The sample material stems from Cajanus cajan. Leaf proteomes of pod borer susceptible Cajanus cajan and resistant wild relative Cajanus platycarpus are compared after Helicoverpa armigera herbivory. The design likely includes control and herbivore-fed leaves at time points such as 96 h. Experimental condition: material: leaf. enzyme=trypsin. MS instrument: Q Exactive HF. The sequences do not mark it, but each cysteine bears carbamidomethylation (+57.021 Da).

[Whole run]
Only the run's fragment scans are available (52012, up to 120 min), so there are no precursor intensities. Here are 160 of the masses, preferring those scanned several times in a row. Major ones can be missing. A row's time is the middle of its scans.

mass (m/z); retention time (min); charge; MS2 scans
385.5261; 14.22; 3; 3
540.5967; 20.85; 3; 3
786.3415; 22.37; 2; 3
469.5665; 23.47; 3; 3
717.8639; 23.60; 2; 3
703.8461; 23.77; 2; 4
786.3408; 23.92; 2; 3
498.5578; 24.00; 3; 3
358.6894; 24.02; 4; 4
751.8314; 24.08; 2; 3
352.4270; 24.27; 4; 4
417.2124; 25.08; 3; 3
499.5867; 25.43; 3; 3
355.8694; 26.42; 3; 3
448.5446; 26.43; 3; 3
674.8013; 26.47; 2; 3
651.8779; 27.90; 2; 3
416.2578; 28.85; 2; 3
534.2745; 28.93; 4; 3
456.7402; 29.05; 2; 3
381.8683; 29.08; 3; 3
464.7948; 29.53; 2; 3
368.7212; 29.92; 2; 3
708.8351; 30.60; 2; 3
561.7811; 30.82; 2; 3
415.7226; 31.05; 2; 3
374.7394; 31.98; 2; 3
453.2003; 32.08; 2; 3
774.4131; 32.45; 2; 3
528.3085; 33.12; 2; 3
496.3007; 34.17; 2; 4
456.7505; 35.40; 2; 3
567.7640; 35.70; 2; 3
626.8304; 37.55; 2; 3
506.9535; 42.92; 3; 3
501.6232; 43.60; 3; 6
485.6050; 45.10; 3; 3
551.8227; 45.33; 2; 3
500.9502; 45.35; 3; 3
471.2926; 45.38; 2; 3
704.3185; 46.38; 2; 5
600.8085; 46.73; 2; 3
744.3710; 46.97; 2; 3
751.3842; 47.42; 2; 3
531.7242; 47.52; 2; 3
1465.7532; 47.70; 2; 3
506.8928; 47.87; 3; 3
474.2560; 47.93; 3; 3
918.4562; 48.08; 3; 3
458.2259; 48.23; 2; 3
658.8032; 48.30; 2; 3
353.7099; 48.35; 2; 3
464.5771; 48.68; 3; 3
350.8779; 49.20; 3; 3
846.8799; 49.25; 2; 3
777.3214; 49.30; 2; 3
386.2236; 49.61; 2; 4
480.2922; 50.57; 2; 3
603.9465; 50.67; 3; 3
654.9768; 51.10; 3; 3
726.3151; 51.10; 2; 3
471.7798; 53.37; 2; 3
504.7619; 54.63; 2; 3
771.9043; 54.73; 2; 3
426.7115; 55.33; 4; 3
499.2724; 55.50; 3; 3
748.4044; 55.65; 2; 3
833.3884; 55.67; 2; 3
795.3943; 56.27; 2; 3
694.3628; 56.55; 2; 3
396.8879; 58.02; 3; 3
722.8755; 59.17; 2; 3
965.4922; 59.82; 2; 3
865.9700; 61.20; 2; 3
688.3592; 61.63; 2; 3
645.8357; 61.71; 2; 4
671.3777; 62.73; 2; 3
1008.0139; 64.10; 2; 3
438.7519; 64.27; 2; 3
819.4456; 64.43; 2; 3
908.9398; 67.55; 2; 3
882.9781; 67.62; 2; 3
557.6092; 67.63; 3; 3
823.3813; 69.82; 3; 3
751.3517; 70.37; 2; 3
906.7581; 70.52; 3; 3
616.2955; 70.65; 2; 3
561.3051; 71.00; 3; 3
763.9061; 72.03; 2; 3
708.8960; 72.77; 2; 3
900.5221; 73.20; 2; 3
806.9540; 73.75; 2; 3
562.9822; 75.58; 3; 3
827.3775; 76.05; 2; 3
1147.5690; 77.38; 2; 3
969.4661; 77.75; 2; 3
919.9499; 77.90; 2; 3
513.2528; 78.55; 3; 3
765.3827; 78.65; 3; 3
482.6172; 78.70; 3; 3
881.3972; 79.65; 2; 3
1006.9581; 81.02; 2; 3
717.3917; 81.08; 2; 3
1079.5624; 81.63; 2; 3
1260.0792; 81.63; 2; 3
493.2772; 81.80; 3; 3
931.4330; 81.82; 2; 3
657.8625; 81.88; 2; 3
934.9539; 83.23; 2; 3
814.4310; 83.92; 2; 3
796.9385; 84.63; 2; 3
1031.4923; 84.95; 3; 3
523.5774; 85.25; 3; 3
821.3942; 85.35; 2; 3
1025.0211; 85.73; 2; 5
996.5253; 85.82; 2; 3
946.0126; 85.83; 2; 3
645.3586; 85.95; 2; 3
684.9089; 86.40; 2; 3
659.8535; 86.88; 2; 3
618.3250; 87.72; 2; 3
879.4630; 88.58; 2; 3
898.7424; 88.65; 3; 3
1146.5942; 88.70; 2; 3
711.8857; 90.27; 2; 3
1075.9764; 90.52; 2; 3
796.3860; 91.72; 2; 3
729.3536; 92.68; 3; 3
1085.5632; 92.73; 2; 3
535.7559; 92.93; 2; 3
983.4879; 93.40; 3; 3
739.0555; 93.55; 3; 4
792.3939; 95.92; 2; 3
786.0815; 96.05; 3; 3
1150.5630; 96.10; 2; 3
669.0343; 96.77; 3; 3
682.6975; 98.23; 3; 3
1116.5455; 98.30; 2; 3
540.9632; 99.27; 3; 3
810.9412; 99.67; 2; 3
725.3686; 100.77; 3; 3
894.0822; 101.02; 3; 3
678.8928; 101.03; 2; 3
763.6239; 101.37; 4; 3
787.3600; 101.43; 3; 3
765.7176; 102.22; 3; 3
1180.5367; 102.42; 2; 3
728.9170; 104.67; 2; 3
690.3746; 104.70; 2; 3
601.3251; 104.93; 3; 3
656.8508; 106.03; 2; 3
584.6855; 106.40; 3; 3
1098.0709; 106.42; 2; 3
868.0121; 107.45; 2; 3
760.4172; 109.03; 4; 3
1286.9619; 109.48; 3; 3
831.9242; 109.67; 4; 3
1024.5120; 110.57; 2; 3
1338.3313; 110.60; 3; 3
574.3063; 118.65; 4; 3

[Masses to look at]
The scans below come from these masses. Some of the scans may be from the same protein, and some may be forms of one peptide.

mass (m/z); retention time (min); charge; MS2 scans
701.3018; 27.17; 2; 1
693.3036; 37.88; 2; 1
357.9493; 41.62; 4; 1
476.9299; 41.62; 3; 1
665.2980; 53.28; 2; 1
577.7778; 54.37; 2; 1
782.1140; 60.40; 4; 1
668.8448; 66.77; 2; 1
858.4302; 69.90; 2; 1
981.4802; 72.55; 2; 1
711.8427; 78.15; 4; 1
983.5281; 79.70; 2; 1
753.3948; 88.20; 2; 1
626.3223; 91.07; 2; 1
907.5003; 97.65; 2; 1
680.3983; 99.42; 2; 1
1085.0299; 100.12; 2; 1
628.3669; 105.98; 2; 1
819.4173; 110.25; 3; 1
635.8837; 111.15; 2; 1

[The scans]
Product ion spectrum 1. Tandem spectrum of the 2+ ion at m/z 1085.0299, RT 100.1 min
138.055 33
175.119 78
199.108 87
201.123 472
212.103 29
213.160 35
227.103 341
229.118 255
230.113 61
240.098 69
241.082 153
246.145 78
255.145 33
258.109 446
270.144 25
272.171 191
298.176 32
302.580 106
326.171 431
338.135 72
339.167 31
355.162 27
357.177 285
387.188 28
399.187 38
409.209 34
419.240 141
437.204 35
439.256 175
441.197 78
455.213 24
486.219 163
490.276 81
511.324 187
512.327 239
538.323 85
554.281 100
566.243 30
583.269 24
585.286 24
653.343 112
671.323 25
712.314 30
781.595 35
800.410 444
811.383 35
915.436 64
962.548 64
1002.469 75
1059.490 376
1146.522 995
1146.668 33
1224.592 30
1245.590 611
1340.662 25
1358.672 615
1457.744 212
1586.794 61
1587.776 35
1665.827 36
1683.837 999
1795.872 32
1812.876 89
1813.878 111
Possible sequences:
1. DIQEPEVLVSGSDFYAFPR [0.99]
From: Dipeptidyl peptidase family member 6 (KK1_025961, A0A151SBM6)
Annotation: y1 (175.119); internal-EP-CO (199.108); a2 (201.123); internal-VL (213.160); internal-EP (227.103); b2 (229.118); internal-QE-CO (230.113); internal-QE-H2O (240.098); y2-NH3 (255.145); internal-QE (258.109); y2 (272.171); internal-PEV (326.171); b3-H2O (339.167); internal-QEP (355.162); b3 (357.177); y3 (419.240); internal-PEVL (439.256); internal-EPEV (455.213); b4 (486.219); y4 (490.276); internal-PEVLV (538.323); b5-NH3 (566.243); b5 (583.269); y5 (653.343); y12-NH3²⁺ (671.323); b6 (712.314); y6 (800.410); b7 (811.383); y7 (915.436); y8 (1002.469); y9 (1059.490); y10 (1146.522); y11 (1245.590); y12-H2O (1340.662); y12 (1358.672); y13 (1457.744); y14 (1586.794); y15-H2O (1665.827); y15 (1683.837); y16 (1812.876); y16 iso1 (1813.878)

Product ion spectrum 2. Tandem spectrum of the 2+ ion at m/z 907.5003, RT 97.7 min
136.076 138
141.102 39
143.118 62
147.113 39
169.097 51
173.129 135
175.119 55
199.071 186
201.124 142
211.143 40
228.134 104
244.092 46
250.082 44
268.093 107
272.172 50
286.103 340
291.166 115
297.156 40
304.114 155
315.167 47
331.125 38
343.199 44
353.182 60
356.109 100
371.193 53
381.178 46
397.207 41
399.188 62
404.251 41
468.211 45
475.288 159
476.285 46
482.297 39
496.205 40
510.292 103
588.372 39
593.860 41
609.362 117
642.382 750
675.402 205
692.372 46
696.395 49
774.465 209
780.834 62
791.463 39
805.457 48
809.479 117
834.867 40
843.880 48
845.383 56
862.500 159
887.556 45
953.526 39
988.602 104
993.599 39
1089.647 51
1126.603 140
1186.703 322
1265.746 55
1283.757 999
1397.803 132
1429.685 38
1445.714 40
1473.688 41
Possible sequences:
1. ESSLNPPTTIVSIALGSK [0.99]
From: Dipeptidyl peptidase family member 6 (KK1_025961, A0A151SBM6)
Annotation: y1 (147.113); internal-SL-CO (173.129); b2-H2O (199.071); internal-SL (201.124); internal-LN (228.134); b3-H2O (286.103); y3 (291.166); internal-SLN-H2O (297.156); b3 (304.114); internal-SLN (315.167); internal-PPTT (397.207); b4-H2O (399.188); y4 (404.251); y5 (475.288); internal-PPTTI (510.292); y6 (588.372); y12²⁺ (593.860); internal-PPTTIV (609.362); y13²⁺ (642.382); y7 (675.402); y8 (774.465); y9 (887.556); y10 (988.602); y11 (1089.647); y12 (1186.703); y13-H2O (1265.746); y13 (1283.757); y14 (1397.803)

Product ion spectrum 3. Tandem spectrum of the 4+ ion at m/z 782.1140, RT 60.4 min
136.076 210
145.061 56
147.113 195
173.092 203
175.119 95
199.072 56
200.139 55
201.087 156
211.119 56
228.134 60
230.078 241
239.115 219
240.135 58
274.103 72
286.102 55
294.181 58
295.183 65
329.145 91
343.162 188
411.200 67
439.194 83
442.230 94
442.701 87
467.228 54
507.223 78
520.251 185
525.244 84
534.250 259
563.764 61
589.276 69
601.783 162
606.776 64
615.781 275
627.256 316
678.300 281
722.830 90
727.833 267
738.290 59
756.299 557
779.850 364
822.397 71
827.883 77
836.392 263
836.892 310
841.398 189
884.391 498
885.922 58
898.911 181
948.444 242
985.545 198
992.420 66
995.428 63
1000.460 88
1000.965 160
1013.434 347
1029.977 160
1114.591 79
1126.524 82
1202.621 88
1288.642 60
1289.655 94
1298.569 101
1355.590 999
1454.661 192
Possible sequences:
1. AETHKFESHYVDNLVGGDIEKECYER [0.99]
From: Dipeptidyl peptidase family member 6 (KK1_025961, A0A151SBM6)
Annotation: immonium Y (136.076); a2 (173.092); y1 (175.119); internal-NL-CO (200.139); b2 (201.087); internal-TH-CO (211.119); internal-NL (228.134); internal-DN (230.078); internal-TH (239.115); internal-VDN (329.145); internal-DNL (343.162); a4 (411.200); b4 (439.194); internal-VDNL (442.230); y6²⁺ (442.701); y3 (467.228); y7²⁺ (507.223); b9-H2O²⁺ (525.244); b9²⁺ (534.250); y8²⁺ (563.764); b10-H2O²⁺ (606.776); b10²⁺ (615.781); y4 (627.256); y11²⁺ (678.300); b12²⁺ (722.830); y12²⁺ (727.833); y5-H2O (738.290); y5 (756.299); b13²⁺ (779.850); b14-NH3²⁺ (827.883); b14²⁺ (836.392); b14²⁺ iso1 (836.892); y14²⁺ (841.398); y6 (884.391); b15²⁺ (885.922); y15²⁺ (898.911); y16²⁺ (948.444); y7-H2O (995.428); b18²⁺ (1000.460); b18²⁺ iso1 (1000.965); y7 (1013.434); y17²⁺ (1029.977); y8 (1126.524); y10 (1298.569); y11 (1355.590); y12 (1454.661)

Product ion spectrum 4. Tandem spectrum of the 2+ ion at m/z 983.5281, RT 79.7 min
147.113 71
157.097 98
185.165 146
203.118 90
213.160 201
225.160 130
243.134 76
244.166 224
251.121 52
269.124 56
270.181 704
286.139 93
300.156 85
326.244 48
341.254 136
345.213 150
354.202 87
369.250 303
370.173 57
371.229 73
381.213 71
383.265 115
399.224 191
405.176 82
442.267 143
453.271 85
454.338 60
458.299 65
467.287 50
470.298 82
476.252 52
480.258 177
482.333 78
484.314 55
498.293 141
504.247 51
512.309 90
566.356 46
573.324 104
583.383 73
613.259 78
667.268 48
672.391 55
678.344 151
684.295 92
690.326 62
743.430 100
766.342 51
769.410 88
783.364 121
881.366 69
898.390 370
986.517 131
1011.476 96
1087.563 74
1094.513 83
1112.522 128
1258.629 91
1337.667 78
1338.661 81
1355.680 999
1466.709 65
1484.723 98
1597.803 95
Possible sequences:
1. GVLVLEPGNTGGEAVDITPK [0.99]
From: Dipeptidyl peptidase family member 6 (KK1_025961, A0A151SBM6)
Annotation: y1 (147.113); b2 (157.097); internal-VL-CO (185.165); internal-VL (213.160); internal-LE (243.134); y2 (244.166); internal-PGN (269.124); b3 (270.181); internal-AVD (286.139); internal-EAV (300.156); internal-LVL (326.244); a4 (341.254); y3 (345.213); b4 (369.250); internal-PGNT (370.173); internal-AVDI (399.224); a5 (454.338); y4 (458.299); b5 (482.333); y5 (573.324); y6 (672.391); y14²⁺ (678.344); y7 (743.430); y10 (986.517); y11 (1087.563); y13 (1258.629); y14-H2O (1337.667); y14-NH3 (1338.661); y14 (1355.680); y15-H2O (1466.709); y15 (1484.723); y16 (1597.803)

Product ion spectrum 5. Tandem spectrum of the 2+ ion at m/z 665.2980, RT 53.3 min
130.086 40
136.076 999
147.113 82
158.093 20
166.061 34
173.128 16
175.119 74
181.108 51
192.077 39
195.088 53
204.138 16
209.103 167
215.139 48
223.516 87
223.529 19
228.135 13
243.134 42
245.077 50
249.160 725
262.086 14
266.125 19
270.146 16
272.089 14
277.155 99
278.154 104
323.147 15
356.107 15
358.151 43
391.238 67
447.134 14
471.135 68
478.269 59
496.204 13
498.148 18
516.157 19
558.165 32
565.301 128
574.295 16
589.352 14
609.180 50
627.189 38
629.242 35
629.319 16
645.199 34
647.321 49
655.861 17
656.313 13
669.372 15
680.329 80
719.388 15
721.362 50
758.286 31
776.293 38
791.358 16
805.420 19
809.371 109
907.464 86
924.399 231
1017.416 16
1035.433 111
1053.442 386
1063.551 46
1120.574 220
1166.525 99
Possible sequences:
1. YLEDEDSSLMK [0.99]
From: Outer envelope pore protein 16-3, chloroplastic/mitochondrial (KK1_009810, A0A151TU58)
Annotation: y1-NH3 (130.086); immonium Y (136.076); y1 (147.113); internal-LE-CO (215.139); internal-LE (243.134); internal-ED (245.077); a2 (249.160); b2 (277.155); y2 (278.154); y3 (391.238); internal-DEDS (447.134); y4 (478.269); y5 (565.301); y6 (680.329); y7-H2O (791.358); y7 (809.371); y8 (924.399); y9-H2O (1035.433); y9 (1053.442); y10 (1166.525)

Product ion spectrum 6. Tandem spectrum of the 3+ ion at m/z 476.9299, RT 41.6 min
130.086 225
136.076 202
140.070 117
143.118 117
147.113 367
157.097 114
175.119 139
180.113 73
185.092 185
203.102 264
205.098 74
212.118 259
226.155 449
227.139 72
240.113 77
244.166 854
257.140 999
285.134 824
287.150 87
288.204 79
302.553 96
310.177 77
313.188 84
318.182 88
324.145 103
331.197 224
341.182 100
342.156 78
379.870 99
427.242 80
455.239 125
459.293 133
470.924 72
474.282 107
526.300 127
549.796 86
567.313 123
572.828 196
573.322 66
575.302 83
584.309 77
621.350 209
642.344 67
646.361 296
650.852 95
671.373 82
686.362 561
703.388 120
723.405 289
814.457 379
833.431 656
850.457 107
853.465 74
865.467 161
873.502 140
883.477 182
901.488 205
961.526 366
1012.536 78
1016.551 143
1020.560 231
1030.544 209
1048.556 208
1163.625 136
Possible sequences:
1. HFGLFRPDKSPK [0.75]
Annotation: y1-NH3 (130.086); y1 (147.113); y3-H2O²⁺ (157.097); y2-H2O (226.155); y2-NH3 (227.139); y2 (244.166); a2 (257.140); b2 (285.134); y3-H2O (313.188); internal-FGL (318.182); b3-H2O (324.145); y3 (331.197); internal-PDK (341.182); b3 (342.156); a4 (427.242); b4 (455.239); y4 (459.293); p-H2O³⁺ (470.924); internal-GLFR (474.282); b9²⁺ (549.796); y10²⁺ (572.828); y11²⁺ (646.361); y6 (671.373)

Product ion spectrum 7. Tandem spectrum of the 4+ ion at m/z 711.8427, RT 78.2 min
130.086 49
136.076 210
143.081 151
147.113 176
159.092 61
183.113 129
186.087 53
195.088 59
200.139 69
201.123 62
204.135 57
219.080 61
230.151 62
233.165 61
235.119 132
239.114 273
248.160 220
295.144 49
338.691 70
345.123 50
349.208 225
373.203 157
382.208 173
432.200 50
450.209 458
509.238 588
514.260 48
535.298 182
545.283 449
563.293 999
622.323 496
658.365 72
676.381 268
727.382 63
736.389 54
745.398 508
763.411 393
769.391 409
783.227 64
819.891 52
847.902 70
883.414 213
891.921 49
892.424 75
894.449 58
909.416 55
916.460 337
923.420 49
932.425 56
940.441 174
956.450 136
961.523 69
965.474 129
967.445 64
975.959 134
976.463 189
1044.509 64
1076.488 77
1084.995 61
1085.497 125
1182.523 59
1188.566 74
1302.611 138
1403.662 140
Possible sequences:
1. HTGPGILSMANAGPHTNGSQFFICTTK [0.99]
From: Peptidyl-prolyl cis-trans isomerase (KK1_011114, A0A151TXR3)
Annotation: y1-NH3 (130.086); y1 (147.113); internal-LS-H2O (183.113); internal-AN (186.087); internal-LS (201.123); internal-SM (219.080); y2-H2O (230.151); internal-PH (235.119); b2 (239.114); y2 (248.160); internal-FF (295.144); b7²⁺ (338.691); y3 (349.208); b8-H2O²⁺ (373.203); b8²⁺ (382.208); b5-H2O (432.200); b5 (450.209); y4 (509.238); a6 (535.298); b6-H2O (545.283); b6 (563.293); y5 (622.323); b7-H2O (658.365); b7 (676.381); b8-H2O (745.398); b8 (763.411); y6 (769.391); b17-H2O²⁺ (819.891); y15²⁺ (847.902); y16²⁺ (883.414); b19-H2O²⁺ (891.921); b19-H2O²⁺ iso1 (892.424); b9 (894.449); y7 (916.460); y17²⁺ (940.441); b20-NH3²⁺ (956.450); y18-NH3²⁺ (967.445); y18²⁺ (975.959); y18²⁺ iso1 (976.463); y8 (1044.509); y20-NH3²⁺ (1076.488); y20²⁺ (1084.995); y20²⁺ iso1 (1085.497); y10 (1188.566); y11 (1302.611); y12 (1403.662)

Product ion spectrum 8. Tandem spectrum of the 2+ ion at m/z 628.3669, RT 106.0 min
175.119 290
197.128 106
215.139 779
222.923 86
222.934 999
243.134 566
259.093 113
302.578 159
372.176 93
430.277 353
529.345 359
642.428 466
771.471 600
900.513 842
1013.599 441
Possible sequences:
1. ELLEELVAIAR [0.99]
From: 3-deoxy-8-phosphooctulonate synthase (KK1_039327, A0A151RA33)
Annotation: y1 (175.119); a2 (215.139); b2 (243.134); internal-EE (259.093); internal-LEE (372.176); y4 (430.277); y5 (529.345); y6 (642.428); y7 (771.471); y8 (900.513); y9 (1013.599)

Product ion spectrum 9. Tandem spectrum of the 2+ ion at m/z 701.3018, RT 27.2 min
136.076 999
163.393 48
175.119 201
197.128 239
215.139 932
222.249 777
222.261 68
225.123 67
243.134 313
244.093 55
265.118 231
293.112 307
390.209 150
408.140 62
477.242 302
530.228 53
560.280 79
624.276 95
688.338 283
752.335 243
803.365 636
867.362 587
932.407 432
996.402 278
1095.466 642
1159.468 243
Possible sequences:
1. EIYEDQM(+15.99)SSQR [0.99]
From: NAD(P)H-quinone oxidoreductase subunit K, chloroplastic (ndhK, A0A1S5RVZ4)
Annotation: immonium Y (136.076); y1 (175.119); a2 (215.139); b2-H2O (225.123); b2 (243.134); internal-DQ (244.093); internal-YE-CO (265.118); internal-YE (293.112); y3 (390.209); internal-YED (408.140); y4 (477.242); y5-CH4SO (560.280); y5 (624.276); y6-CH4SO (688.338); y6 (752.335); y7-CH4SO (803.365); y7 (867.362); y8-CH4SO (932.407); y8 (996.402); y9-CH4SO (1095.466); y9 (1159.468)

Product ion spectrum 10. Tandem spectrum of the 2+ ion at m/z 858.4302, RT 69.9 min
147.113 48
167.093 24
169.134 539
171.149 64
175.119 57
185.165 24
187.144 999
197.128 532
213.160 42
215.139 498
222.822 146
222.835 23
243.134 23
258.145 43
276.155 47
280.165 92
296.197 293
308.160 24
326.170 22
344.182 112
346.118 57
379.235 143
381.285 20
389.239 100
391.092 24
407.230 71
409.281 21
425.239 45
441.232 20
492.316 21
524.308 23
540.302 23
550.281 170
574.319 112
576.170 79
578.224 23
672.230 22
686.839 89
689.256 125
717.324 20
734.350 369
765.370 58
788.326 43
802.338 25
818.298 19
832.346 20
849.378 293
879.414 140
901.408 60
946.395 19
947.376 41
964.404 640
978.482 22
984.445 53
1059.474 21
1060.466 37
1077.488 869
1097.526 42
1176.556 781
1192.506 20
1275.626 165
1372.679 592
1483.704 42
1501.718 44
Possible sequences:
1. TLEPVVIDDCGQLEK [0.99]
From: Peptidyl-prolyl cis-trans isomerase (KK1_011114, A0A151TXR3)
Annotation: y1 (147.113); internal-VI-CO (185.165); a2 (187.144); b2-H2O (197.128); internal-VI (213.160); b2 (215.139); internal-LE (243.134); y2-H2O (258.145); y2 (276.155); internal-PVV (296.197); b3-H2O (326.170); b3 (344.182); internal-CGQ (346.118); y3 (389.239); internal-DDC (391.092); internal-PVVI (409.281); internal-EPVV (425.239); b4 (441.232); internal-PVVID (524.308); b5 (540.302); y5 (574.319); y12²⁺ (686.839); y6-NH3 (717.324); y6 (734.350); y7-NH3 (832.346); y7 (849.378); y8-H2O (946.395); y8-NH3 (947.376); y8 (964.404); y9-H2O (1059.474); y9-NH3 (1060.466); y9 (1077.488); y10 (1176.556); y11 (1275.626); y12 (1372.679); y13-H2O (1483.704); y13 (1501.718)

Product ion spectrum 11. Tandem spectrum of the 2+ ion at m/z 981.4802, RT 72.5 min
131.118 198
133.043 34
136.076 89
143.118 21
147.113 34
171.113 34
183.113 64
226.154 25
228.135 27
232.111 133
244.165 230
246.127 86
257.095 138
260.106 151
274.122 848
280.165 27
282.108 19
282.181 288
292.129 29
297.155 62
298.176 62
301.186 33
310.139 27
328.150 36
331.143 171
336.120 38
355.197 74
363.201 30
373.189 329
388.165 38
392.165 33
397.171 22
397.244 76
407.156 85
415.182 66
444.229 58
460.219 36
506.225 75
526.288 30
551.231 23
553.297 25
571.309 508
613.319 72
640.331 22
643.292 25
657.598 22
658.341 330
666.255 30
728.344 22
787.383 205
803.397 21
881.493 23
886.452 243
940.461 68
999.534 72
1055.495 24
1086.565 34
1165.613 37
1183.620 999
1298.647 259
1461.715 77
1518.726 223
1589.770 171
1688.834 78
Possible sequences:
1. ICVAGYDPSIVESPTEPK [0.99]
From: Dipeptidyl peptidase family member 6 (KK1_025961, A0A151SBM6)
Annotation: immonium C(cam) (133.043); immonium Y (136.076); internal-VA-CO (143.118); y1 (147.113); internal-VA (171.113); y2-H2O (226.154); internal-VAG (228.135); internal-CV-CO (232.111); y2 (244.165); a2 (246.127); internal-CV (260.106); b2 (274.122); internal-PSI-H2O (280.165); internal-AGY (292.129); internal-PSI (298.176); internal-PTE-H2O (310.139); internal-PTE (328.150); internal-CVA (331.143); internal-GYD (336.120); y3-H2O (355.197); b3 (373.189); internal-CVAG (388.165); internal-PSIV (397.244); internal-AGYD (407.156); internal-ESPT (415.182); b4 (444.229); internal-PSIVE (526.288); y5-H2O (553.297); y5 (571.309); internal-PSIVES (613.319); y6-H2O (640.331); y6 (658.341); y7 (787.383); y8 (886.452); y9 (999.534); y10 (1086.565); y11-H2O (1165.613); y11 (1183.620); y12 (1298.647); y13 (1461.715); y14 (1518.726); y16 (1688.834)

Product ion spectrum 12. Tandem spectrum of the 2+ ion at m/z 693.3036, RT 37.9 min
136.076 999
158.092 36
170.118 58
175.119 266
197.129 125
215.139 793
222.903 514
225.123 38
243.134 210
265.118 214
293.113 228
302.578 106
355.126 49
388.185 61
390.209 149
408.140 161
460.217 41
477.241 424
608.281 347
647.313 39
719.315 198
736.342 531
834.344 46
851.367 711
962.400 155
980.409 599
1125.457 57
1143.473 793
Compared with scan 9, the neutral mass is about 16.00 Da lighter. Recurring here: scan 9's b2, y1, y3 and y4. Moved by the same mass: scan 9's y5 to 608.281, y6 to 736.342, y7 to 851.367, y8 to 980.409, y9 to 1143.473.
Possible sequences:
1. EIYEDQMSSQR [0.99]
From: NAD(P)H-quinone oxidoreductase subunit K, chloroplastic (ndhK, A0A1S5RVZ4)
Annotation: immonium Y (136.076); y1-NH3 (158.092); y1 (175.119); a2 (215.139); b2-H2O (225.123); b2 (243.134); internal-YE-CO (265.118); internal-YE (293.113); b3-H2O (388.185); y3 (390.209); internal-YED (408.140); y4-NH3 (460.217); y4 (477.241); y5 (608.281); y6-NH3 (719.315); y6 (736.342); y7-NH3 (834.344); y7 (851.367); y8-H2O (962.400); y8 (980.409); y9-H2O (1125.457); y9 (1143.473)

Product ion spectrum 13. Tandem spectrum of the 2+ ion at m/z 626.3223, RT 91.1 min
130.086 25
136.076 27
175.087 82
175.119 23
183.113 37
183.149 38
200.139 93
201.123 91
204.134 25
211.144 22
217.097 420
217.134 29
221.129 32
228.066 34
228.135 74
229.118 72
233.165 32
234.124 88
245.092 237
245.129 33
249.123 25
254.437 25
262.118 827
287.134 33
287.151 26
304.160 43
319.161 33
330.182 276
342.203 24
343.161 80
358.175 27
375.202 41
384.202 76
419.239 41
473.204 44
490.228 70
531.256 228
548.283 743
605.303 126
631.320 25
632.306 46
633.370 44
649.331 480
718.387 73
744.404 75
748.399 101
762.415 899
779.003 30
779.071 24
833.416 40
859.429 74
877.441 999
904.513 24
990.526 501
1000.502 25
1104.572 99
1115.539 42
Possible sequences:
1. FNIDLTPFRE [0.99]
From: 3-deoxy-8-phosphooctulonate synthase (KK1_039327, A0A151RA33)
Annotation: internal-NI-CO (200.139); internal-ID-CO (201.123); internal-PF-CO (217.134); internal-NI (228.135); internal-ID (229.118); a2 (234.124); b2-NH3 (245.092); internal-PF (245.129); b2 (262.118); y2-NH3 (287.134); y2 (304.160); internal-IDL (342.203); internal-NID (343.161); b3-NH3 (358.175); b3 (375.202); b4-NH3 (473.204); b4 (490.228); y4-NH3 (531.256); y4 (548.283); y5-H2O (631.320); y5-NH3 (632.306); y5 (649.331); y6-H2O (744.404); y6 (762.415); y7-H2O (859.429); y7 (877.441); y8 (990.526)

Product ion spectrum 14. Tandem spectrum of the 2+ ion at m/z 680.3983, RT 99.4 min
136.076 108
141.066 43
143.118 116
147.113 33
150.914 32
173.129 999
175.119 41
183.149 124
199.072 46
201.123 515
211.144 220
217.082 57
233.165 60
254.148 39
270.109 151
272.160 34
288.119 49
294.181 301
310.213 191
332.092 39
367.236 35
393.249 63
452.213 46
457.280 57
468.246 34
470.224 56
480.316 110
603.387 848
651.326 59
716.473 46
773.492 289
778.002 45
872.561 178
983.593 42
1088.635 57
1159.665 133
Possible sequences:
1. SIASEVGIPLVFK [0.99]
From: 3-deoxy-8-phosphooctulonate synthase (KK1_039327, A0A151RA33)
Annotation: y1 (147.113); a2 (173.129); internal-IP-CO (183.149); internal-SE-H2O (199.072); b2 (201.123); internal-IP (211.144); internal-SE (217.082); b3-H2O (254.148); internal-ASE-H2O (270.109); b3 (272.160); internal-ASE (288.119); y2 (294.181); internal-PLV (310.213); internal-VGIP (367.236); y3 (393.249); internal-PLVF (457.280); b5-H2O (470.224); y5 (603.387); y6 (716.473); y7 (773.492); y8 (872.561); y9-H2O (983.593); y10 (1088.635); y11 (1159.665)

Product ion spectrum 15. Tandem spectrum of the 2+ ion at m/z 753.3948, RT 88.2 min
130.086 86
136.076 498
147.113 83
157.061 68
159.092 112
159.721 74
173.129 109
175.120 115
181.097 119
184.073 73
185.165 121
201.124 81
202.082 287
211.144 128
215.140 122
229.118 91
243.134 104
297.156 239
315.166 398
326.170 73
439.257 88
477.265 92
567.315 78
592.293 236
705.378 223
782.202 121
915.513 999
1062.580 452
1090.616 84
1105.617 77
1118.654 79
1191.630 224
Possible sequences:
1. NSIEFPLLDQTTK [0.99]
From: NAD(P)H-quinone oxidoreductase subunit K, chloroplastic (ndhK, A0A1S5RVZ4)
Annotation: y1-NH3 (130.086); y1 (147.113); internal-SI-CO (173.129); b2-H2O (184.073); internal-SI (201.124); b2 (202.082); internal-PL (211.144); internal-IE-CO (215.140); internal-LD (229.118); internal-IE (243.134); b3-H2O (297.156); b3 (315.166); internal-PLLD (439.257); y4 (477.265); internal-PLLDQ (567.315); y5 (592.293); y6 (705.378); y8 (915.513); y9 (1062.580); y10 (1191.630)

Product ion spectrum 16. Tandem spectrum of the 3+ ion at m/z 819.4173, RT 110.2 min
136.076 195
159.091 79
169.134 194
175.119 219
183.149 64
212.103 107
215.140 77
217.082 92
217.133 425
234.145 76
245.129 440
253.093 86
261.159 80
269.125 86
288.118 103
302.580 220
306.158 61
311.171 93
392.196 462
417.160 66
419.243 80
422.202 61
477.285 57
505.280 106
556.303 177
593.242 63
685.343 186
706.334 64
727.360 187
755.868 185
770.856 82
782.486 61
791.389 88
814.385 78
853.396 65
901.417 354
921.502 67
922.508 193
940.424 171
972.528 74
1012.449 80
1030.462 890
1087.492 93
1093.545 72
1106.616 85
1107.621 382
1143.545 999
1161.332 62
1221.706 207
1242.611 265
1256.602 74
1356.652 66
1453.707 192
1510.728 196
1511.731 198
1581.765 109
Possible sequences:
1. GAEPFFLLAGPNVIESEEHIMR [0.99]
From: 3-deoxy-8-phosphooctulonate synthase (KK1_039327, A0A151RA33)
Annotation: y1 (175.119); internal-PN (212.103); internal-ES (217.082); internal-PF-CO (217.133); internal-PF (245.129); internal-FL (261.159); internal-GPN (269.125); y2 (306.158); internal-PNV (311.171); internal-PFF (392.196); y3 (419.243); internal-PFFL (505.280); y4 (556.303); y5 (685.343); y12²⁺ (727.360); y13²⁺ (755.868); y14²⁺ (791.389); y6 (814.385); y7 (901.417); y8-H2O (1012.449); y8 (1030.462); y9 (1143.545); y10 (1242.611); y11 (1356.652); y12 (1453.707); y13 (1510.728); y13 iso1 (1511.731); y14 (1581.765)

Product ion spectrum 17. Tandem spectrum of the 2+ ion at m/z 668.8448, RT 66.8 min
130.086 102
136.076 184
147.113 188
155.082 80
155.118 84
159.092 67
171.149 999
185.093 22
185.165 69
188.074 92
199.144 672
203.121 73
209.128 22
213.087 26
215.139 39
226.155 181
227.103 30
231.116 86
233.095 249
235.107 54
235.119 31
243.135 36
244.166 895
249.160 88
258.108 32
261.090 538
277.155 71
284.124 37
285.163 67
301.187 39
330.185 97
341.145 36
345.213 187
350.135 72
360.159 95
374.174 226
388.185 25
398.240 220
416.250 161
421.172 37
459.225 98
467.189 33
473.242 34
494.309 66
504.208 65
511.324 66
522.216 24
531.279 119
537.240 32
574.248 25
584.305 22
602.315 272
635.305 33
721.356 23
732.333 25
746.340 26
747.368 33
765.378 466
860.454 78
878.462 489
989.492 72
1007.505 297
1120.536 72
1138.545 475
Possible sequences:
1. VVMELYADATPK [0.99]
From: Peptidyl-prolyl cis-trans isomerase (KK1_011114, A0A151TXR3)
Annotation: y1-NH3 (130.086); immonium Y (136.076); y1 (147.113); a2 (171.149); b2 (199.144); internal-VM-CO (203.121); internal-EL-CO (215.139); y2-H2O (226.155); internal-VM (231.116); internal-ME-CO (233.095); internal-YA (235.107); internal-EL (243.135); y2 (244.166); internal-LY-CO (249.160); internal-ADA (258.108); internal-ME (261.090); internal-LY (277.155); b3 (330.185); y3 (345.213); internal-YAD (350.135); internal-VME (360.159); internal-MEL (374.174); y4-H2O (398.240); y4 (416.250); internal-YADA (421.172); b4 (459.225); internal-VMEL (473.242); y5 (531.279); internal-MELY (537.240); y6-H2O (584.305); y6 (602.315); y7-H2O (747.368); y7 (765.378); y8-H2O (860.454); y8 (878.462); y9-H2O (989.492); y9 (1007.505); y10-H2O (1120.536); y10 (1138.545)

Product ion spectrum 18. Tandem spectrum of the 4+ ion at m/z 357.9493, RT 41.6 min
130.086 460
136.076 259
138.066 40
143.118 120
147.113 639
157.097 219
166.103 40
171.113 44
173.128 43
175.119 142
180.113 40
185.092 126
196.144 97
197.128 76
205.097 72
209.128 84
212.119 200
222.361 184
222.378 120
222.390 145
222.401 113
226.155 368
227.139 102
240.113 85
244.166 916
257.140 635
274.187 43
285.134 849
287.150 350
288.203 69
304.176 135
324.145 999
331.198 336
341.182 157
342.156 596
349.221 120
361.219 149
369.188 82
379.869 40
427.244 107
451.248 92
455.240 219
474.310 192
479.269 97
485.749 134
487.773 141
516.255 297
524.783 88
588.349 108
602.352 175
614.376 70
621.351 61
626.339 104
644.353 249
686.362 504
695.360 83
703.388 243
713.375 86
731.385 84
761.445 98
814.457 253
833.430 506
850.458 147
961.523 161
Possible sequences:
1. HFGLFRPDKSPK [0.75]
Annotation: y1-NH3 (130.086); internal-GL-CO (143.118); y1 (147.113); y3-H2O²⁺ (157.097); y3²⁺ (166.103); internal-GL (171.113); internal-SP (185.092); internal-FG (205.097); y2-H2O (226.155); y2-NH3 (227.139); y2 (244.166); a2 (257.140); b2 (285.134); internal-FR (304.176); b3-H2O (324.145); y3 (331.198); internal-PDK (341.182); b3 (342.156); internal-RPD (369.188); a4 (427.244); b4 (455.240); b8²⁺ (485.749); y8²⁺ (487.773); internal-FRPD (516.255)

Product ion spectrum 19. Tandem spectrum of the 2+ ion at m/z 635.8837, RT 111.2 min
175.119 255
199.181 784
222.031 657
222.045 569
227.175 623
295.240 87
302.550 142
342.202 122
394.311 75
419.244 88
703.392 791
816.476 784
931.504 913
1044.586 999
Possible sequences:
1. LLLDLGNLMIR [0.95]
From: Vacuolar protein sorting-associated protein 13C (KK1_013326, A0A151TJ08)
Annotation: y1 (175.119); a2 (199.181); b2 (227.175); internal-LLD (342.202); y3 (419.244); y6 (703.392); y7 (816.476); y8 (931.504); y9 (1044.586)

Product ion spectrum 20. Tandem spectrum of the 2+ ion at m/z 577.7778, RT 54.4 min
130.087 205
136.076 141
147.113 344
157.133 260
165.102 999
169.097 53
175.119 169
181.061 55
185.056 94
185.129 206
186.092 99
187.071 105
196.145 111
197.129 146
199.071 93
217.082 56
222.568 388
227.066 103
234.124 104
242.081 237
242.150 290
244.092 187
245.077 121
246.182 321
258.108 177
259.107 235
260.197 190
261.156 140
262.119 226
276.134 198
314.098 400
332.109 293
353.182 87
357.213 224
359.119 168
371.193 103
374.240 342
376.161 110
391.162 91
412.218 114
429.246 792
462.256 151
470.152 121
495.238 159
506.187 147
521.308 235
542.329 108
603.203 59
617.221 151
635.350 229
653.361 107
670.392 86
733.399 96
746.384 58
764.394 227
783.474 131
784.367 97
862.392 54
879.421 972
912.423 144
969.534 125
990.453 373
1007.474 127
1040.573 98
Possible sequences:
1. FQDENFNLK [0.99]
From: Peptidyl-prolyl cis-trans isomerase (KK1_011114, A0A151TXR3)
Annotation: y1-NH3 (130.087); y1 (147.113); b2-NH3 (259.107); y2 (260.197); y4²⁺ (261.156); b2 (276.134); y3-NH3 (357.213); internal-DEN (359.119); y3 (374.240); internal-NFN (376.161); b3 (391.162); y8-H2O²⁺ (495.238); internal-DENF (506.187); y4 (521.308); b5-NH3 (617.221); y5 (635.350); y6-H2O (746.384); y6 (764.394); y7-NH3 (862.392); y7 (879.421); y8-NH3 (990.453); y8 (1007.474)

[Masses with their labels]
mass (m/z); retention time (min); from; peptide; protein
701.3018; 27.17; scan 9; EIYEDQM(+15.99)SSQR; ndhK
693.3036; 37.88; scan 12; EIYEDQMSSQR; ndhK
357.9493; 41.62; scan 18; HFGLFRPDKSPK (uncertain); -
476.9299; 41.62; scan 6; HFGLFRPDKSPK (uncertain); -
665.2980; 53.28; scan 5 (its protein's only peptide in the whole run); YLEDEDSSLMK; Outer envelope pore protein 16-3, chloroplastic/mitochondrial (A0A151TU58) (rests on one peptide)
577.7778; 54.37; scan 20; FQDENFNLK; Peptidyl-prolyl cis-trans isomerase (A0A151TXR3)
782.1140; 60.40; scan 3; AETHKFESHYVDNLVGGDIEKECYER; Dipeptidyl peptidase family member 6 (A0A151SBM6)
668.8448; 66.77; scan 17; VVMELYADATPK; Peptidyl-prolyl cis-trans isomerase (A0A151TXR3)
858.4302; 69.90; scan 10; TLEPVVIDDCGQLEK; Peptidyl-prolyl cis-trans isomerase (A0A151TXR3)
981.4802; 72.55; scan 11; ICVAGYDPSIVESPTEPK; Dipeptidyl peptidase family member 6 (A0A151SBM6)
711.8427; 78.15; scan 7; HTGPGILSMANAGPHTNGSQFFICTTK; Peptidyl-prolyl cis-trans isomerase (A0A151TXR3)
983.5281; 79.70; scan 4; GVLVLEPGNTGGEAVDITPK; Dipeptidyl peptidase family member 6 (A0A151SBM6)
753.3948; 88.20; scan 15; NSIEFPLLDQTTK; ndhK
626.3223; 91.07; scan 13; FNIDLTPFRE; 3-deoxy-8-phosphooctulonate synthase (A0A151RA33)
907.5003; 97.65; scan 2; ESSLNPPTTIVSIALGSK; Dipeptidyl peptidase family member 6 (A0A151SBM6)
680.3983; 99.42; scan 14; SIASEVGIPLVFK; 3-deoxy-8-phosphooctulonate synthase (A0A151RA33)
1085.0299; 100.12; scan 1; DIQEPEVLVSGSDFYAFPR; Dipeptidyl peptidase family member 6 (A0A151SBM6)
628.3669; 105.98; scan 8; ELLEELVAIAR; 3-deoxy-8-phosphooctulonate synthase (A0A151RA33)
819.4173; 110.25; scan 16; GAEPFFLLAGPNVIESEEHIMR; 3-deoxy-8-phosphooctulonate synthase (A0A151RA33)
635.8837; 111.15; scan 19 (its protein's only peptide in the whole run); LLLDLGNLMIR; Vacuolar protein sorting-associated protein 13C (A0A151TJ08) (rests on one peptide)

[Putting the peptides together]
- Scans 1, 2, 3, 4 and 11: 5 peptides of Dipeptidyl peptidase family member 6 (KK1_025961, A0A151SBM6). These scans cover residues 56-75, 155-191, 231-248 and 556-581 of its 676 residues.
- Scans 7, 10, 17 and 20: 4 peptides of Peptidyl-prolyl cis-trans isomerase (KK1_011114, A0A151TXR3). These scans cover residues 21-32, 91-126 and 160-174 of its 174 residues.
- Scans 8, 13, 14 and 16: 4 peptides of 3-deoxy-8-phosphooctulonate synthase (KK1_039327, A0A151RA33). These scans cover residues 6-27, 34-46, 256-266 and 274-283 of its 283 residues.
- Scans 9, 12 and 15: 2 peptides of NAD(P)H-quinone oxidoreductase subunit K, chloroplastic (ndhK, A0A1S5RVZ4). These scans cover residues 57-69 and 215-225 of its 285 residues.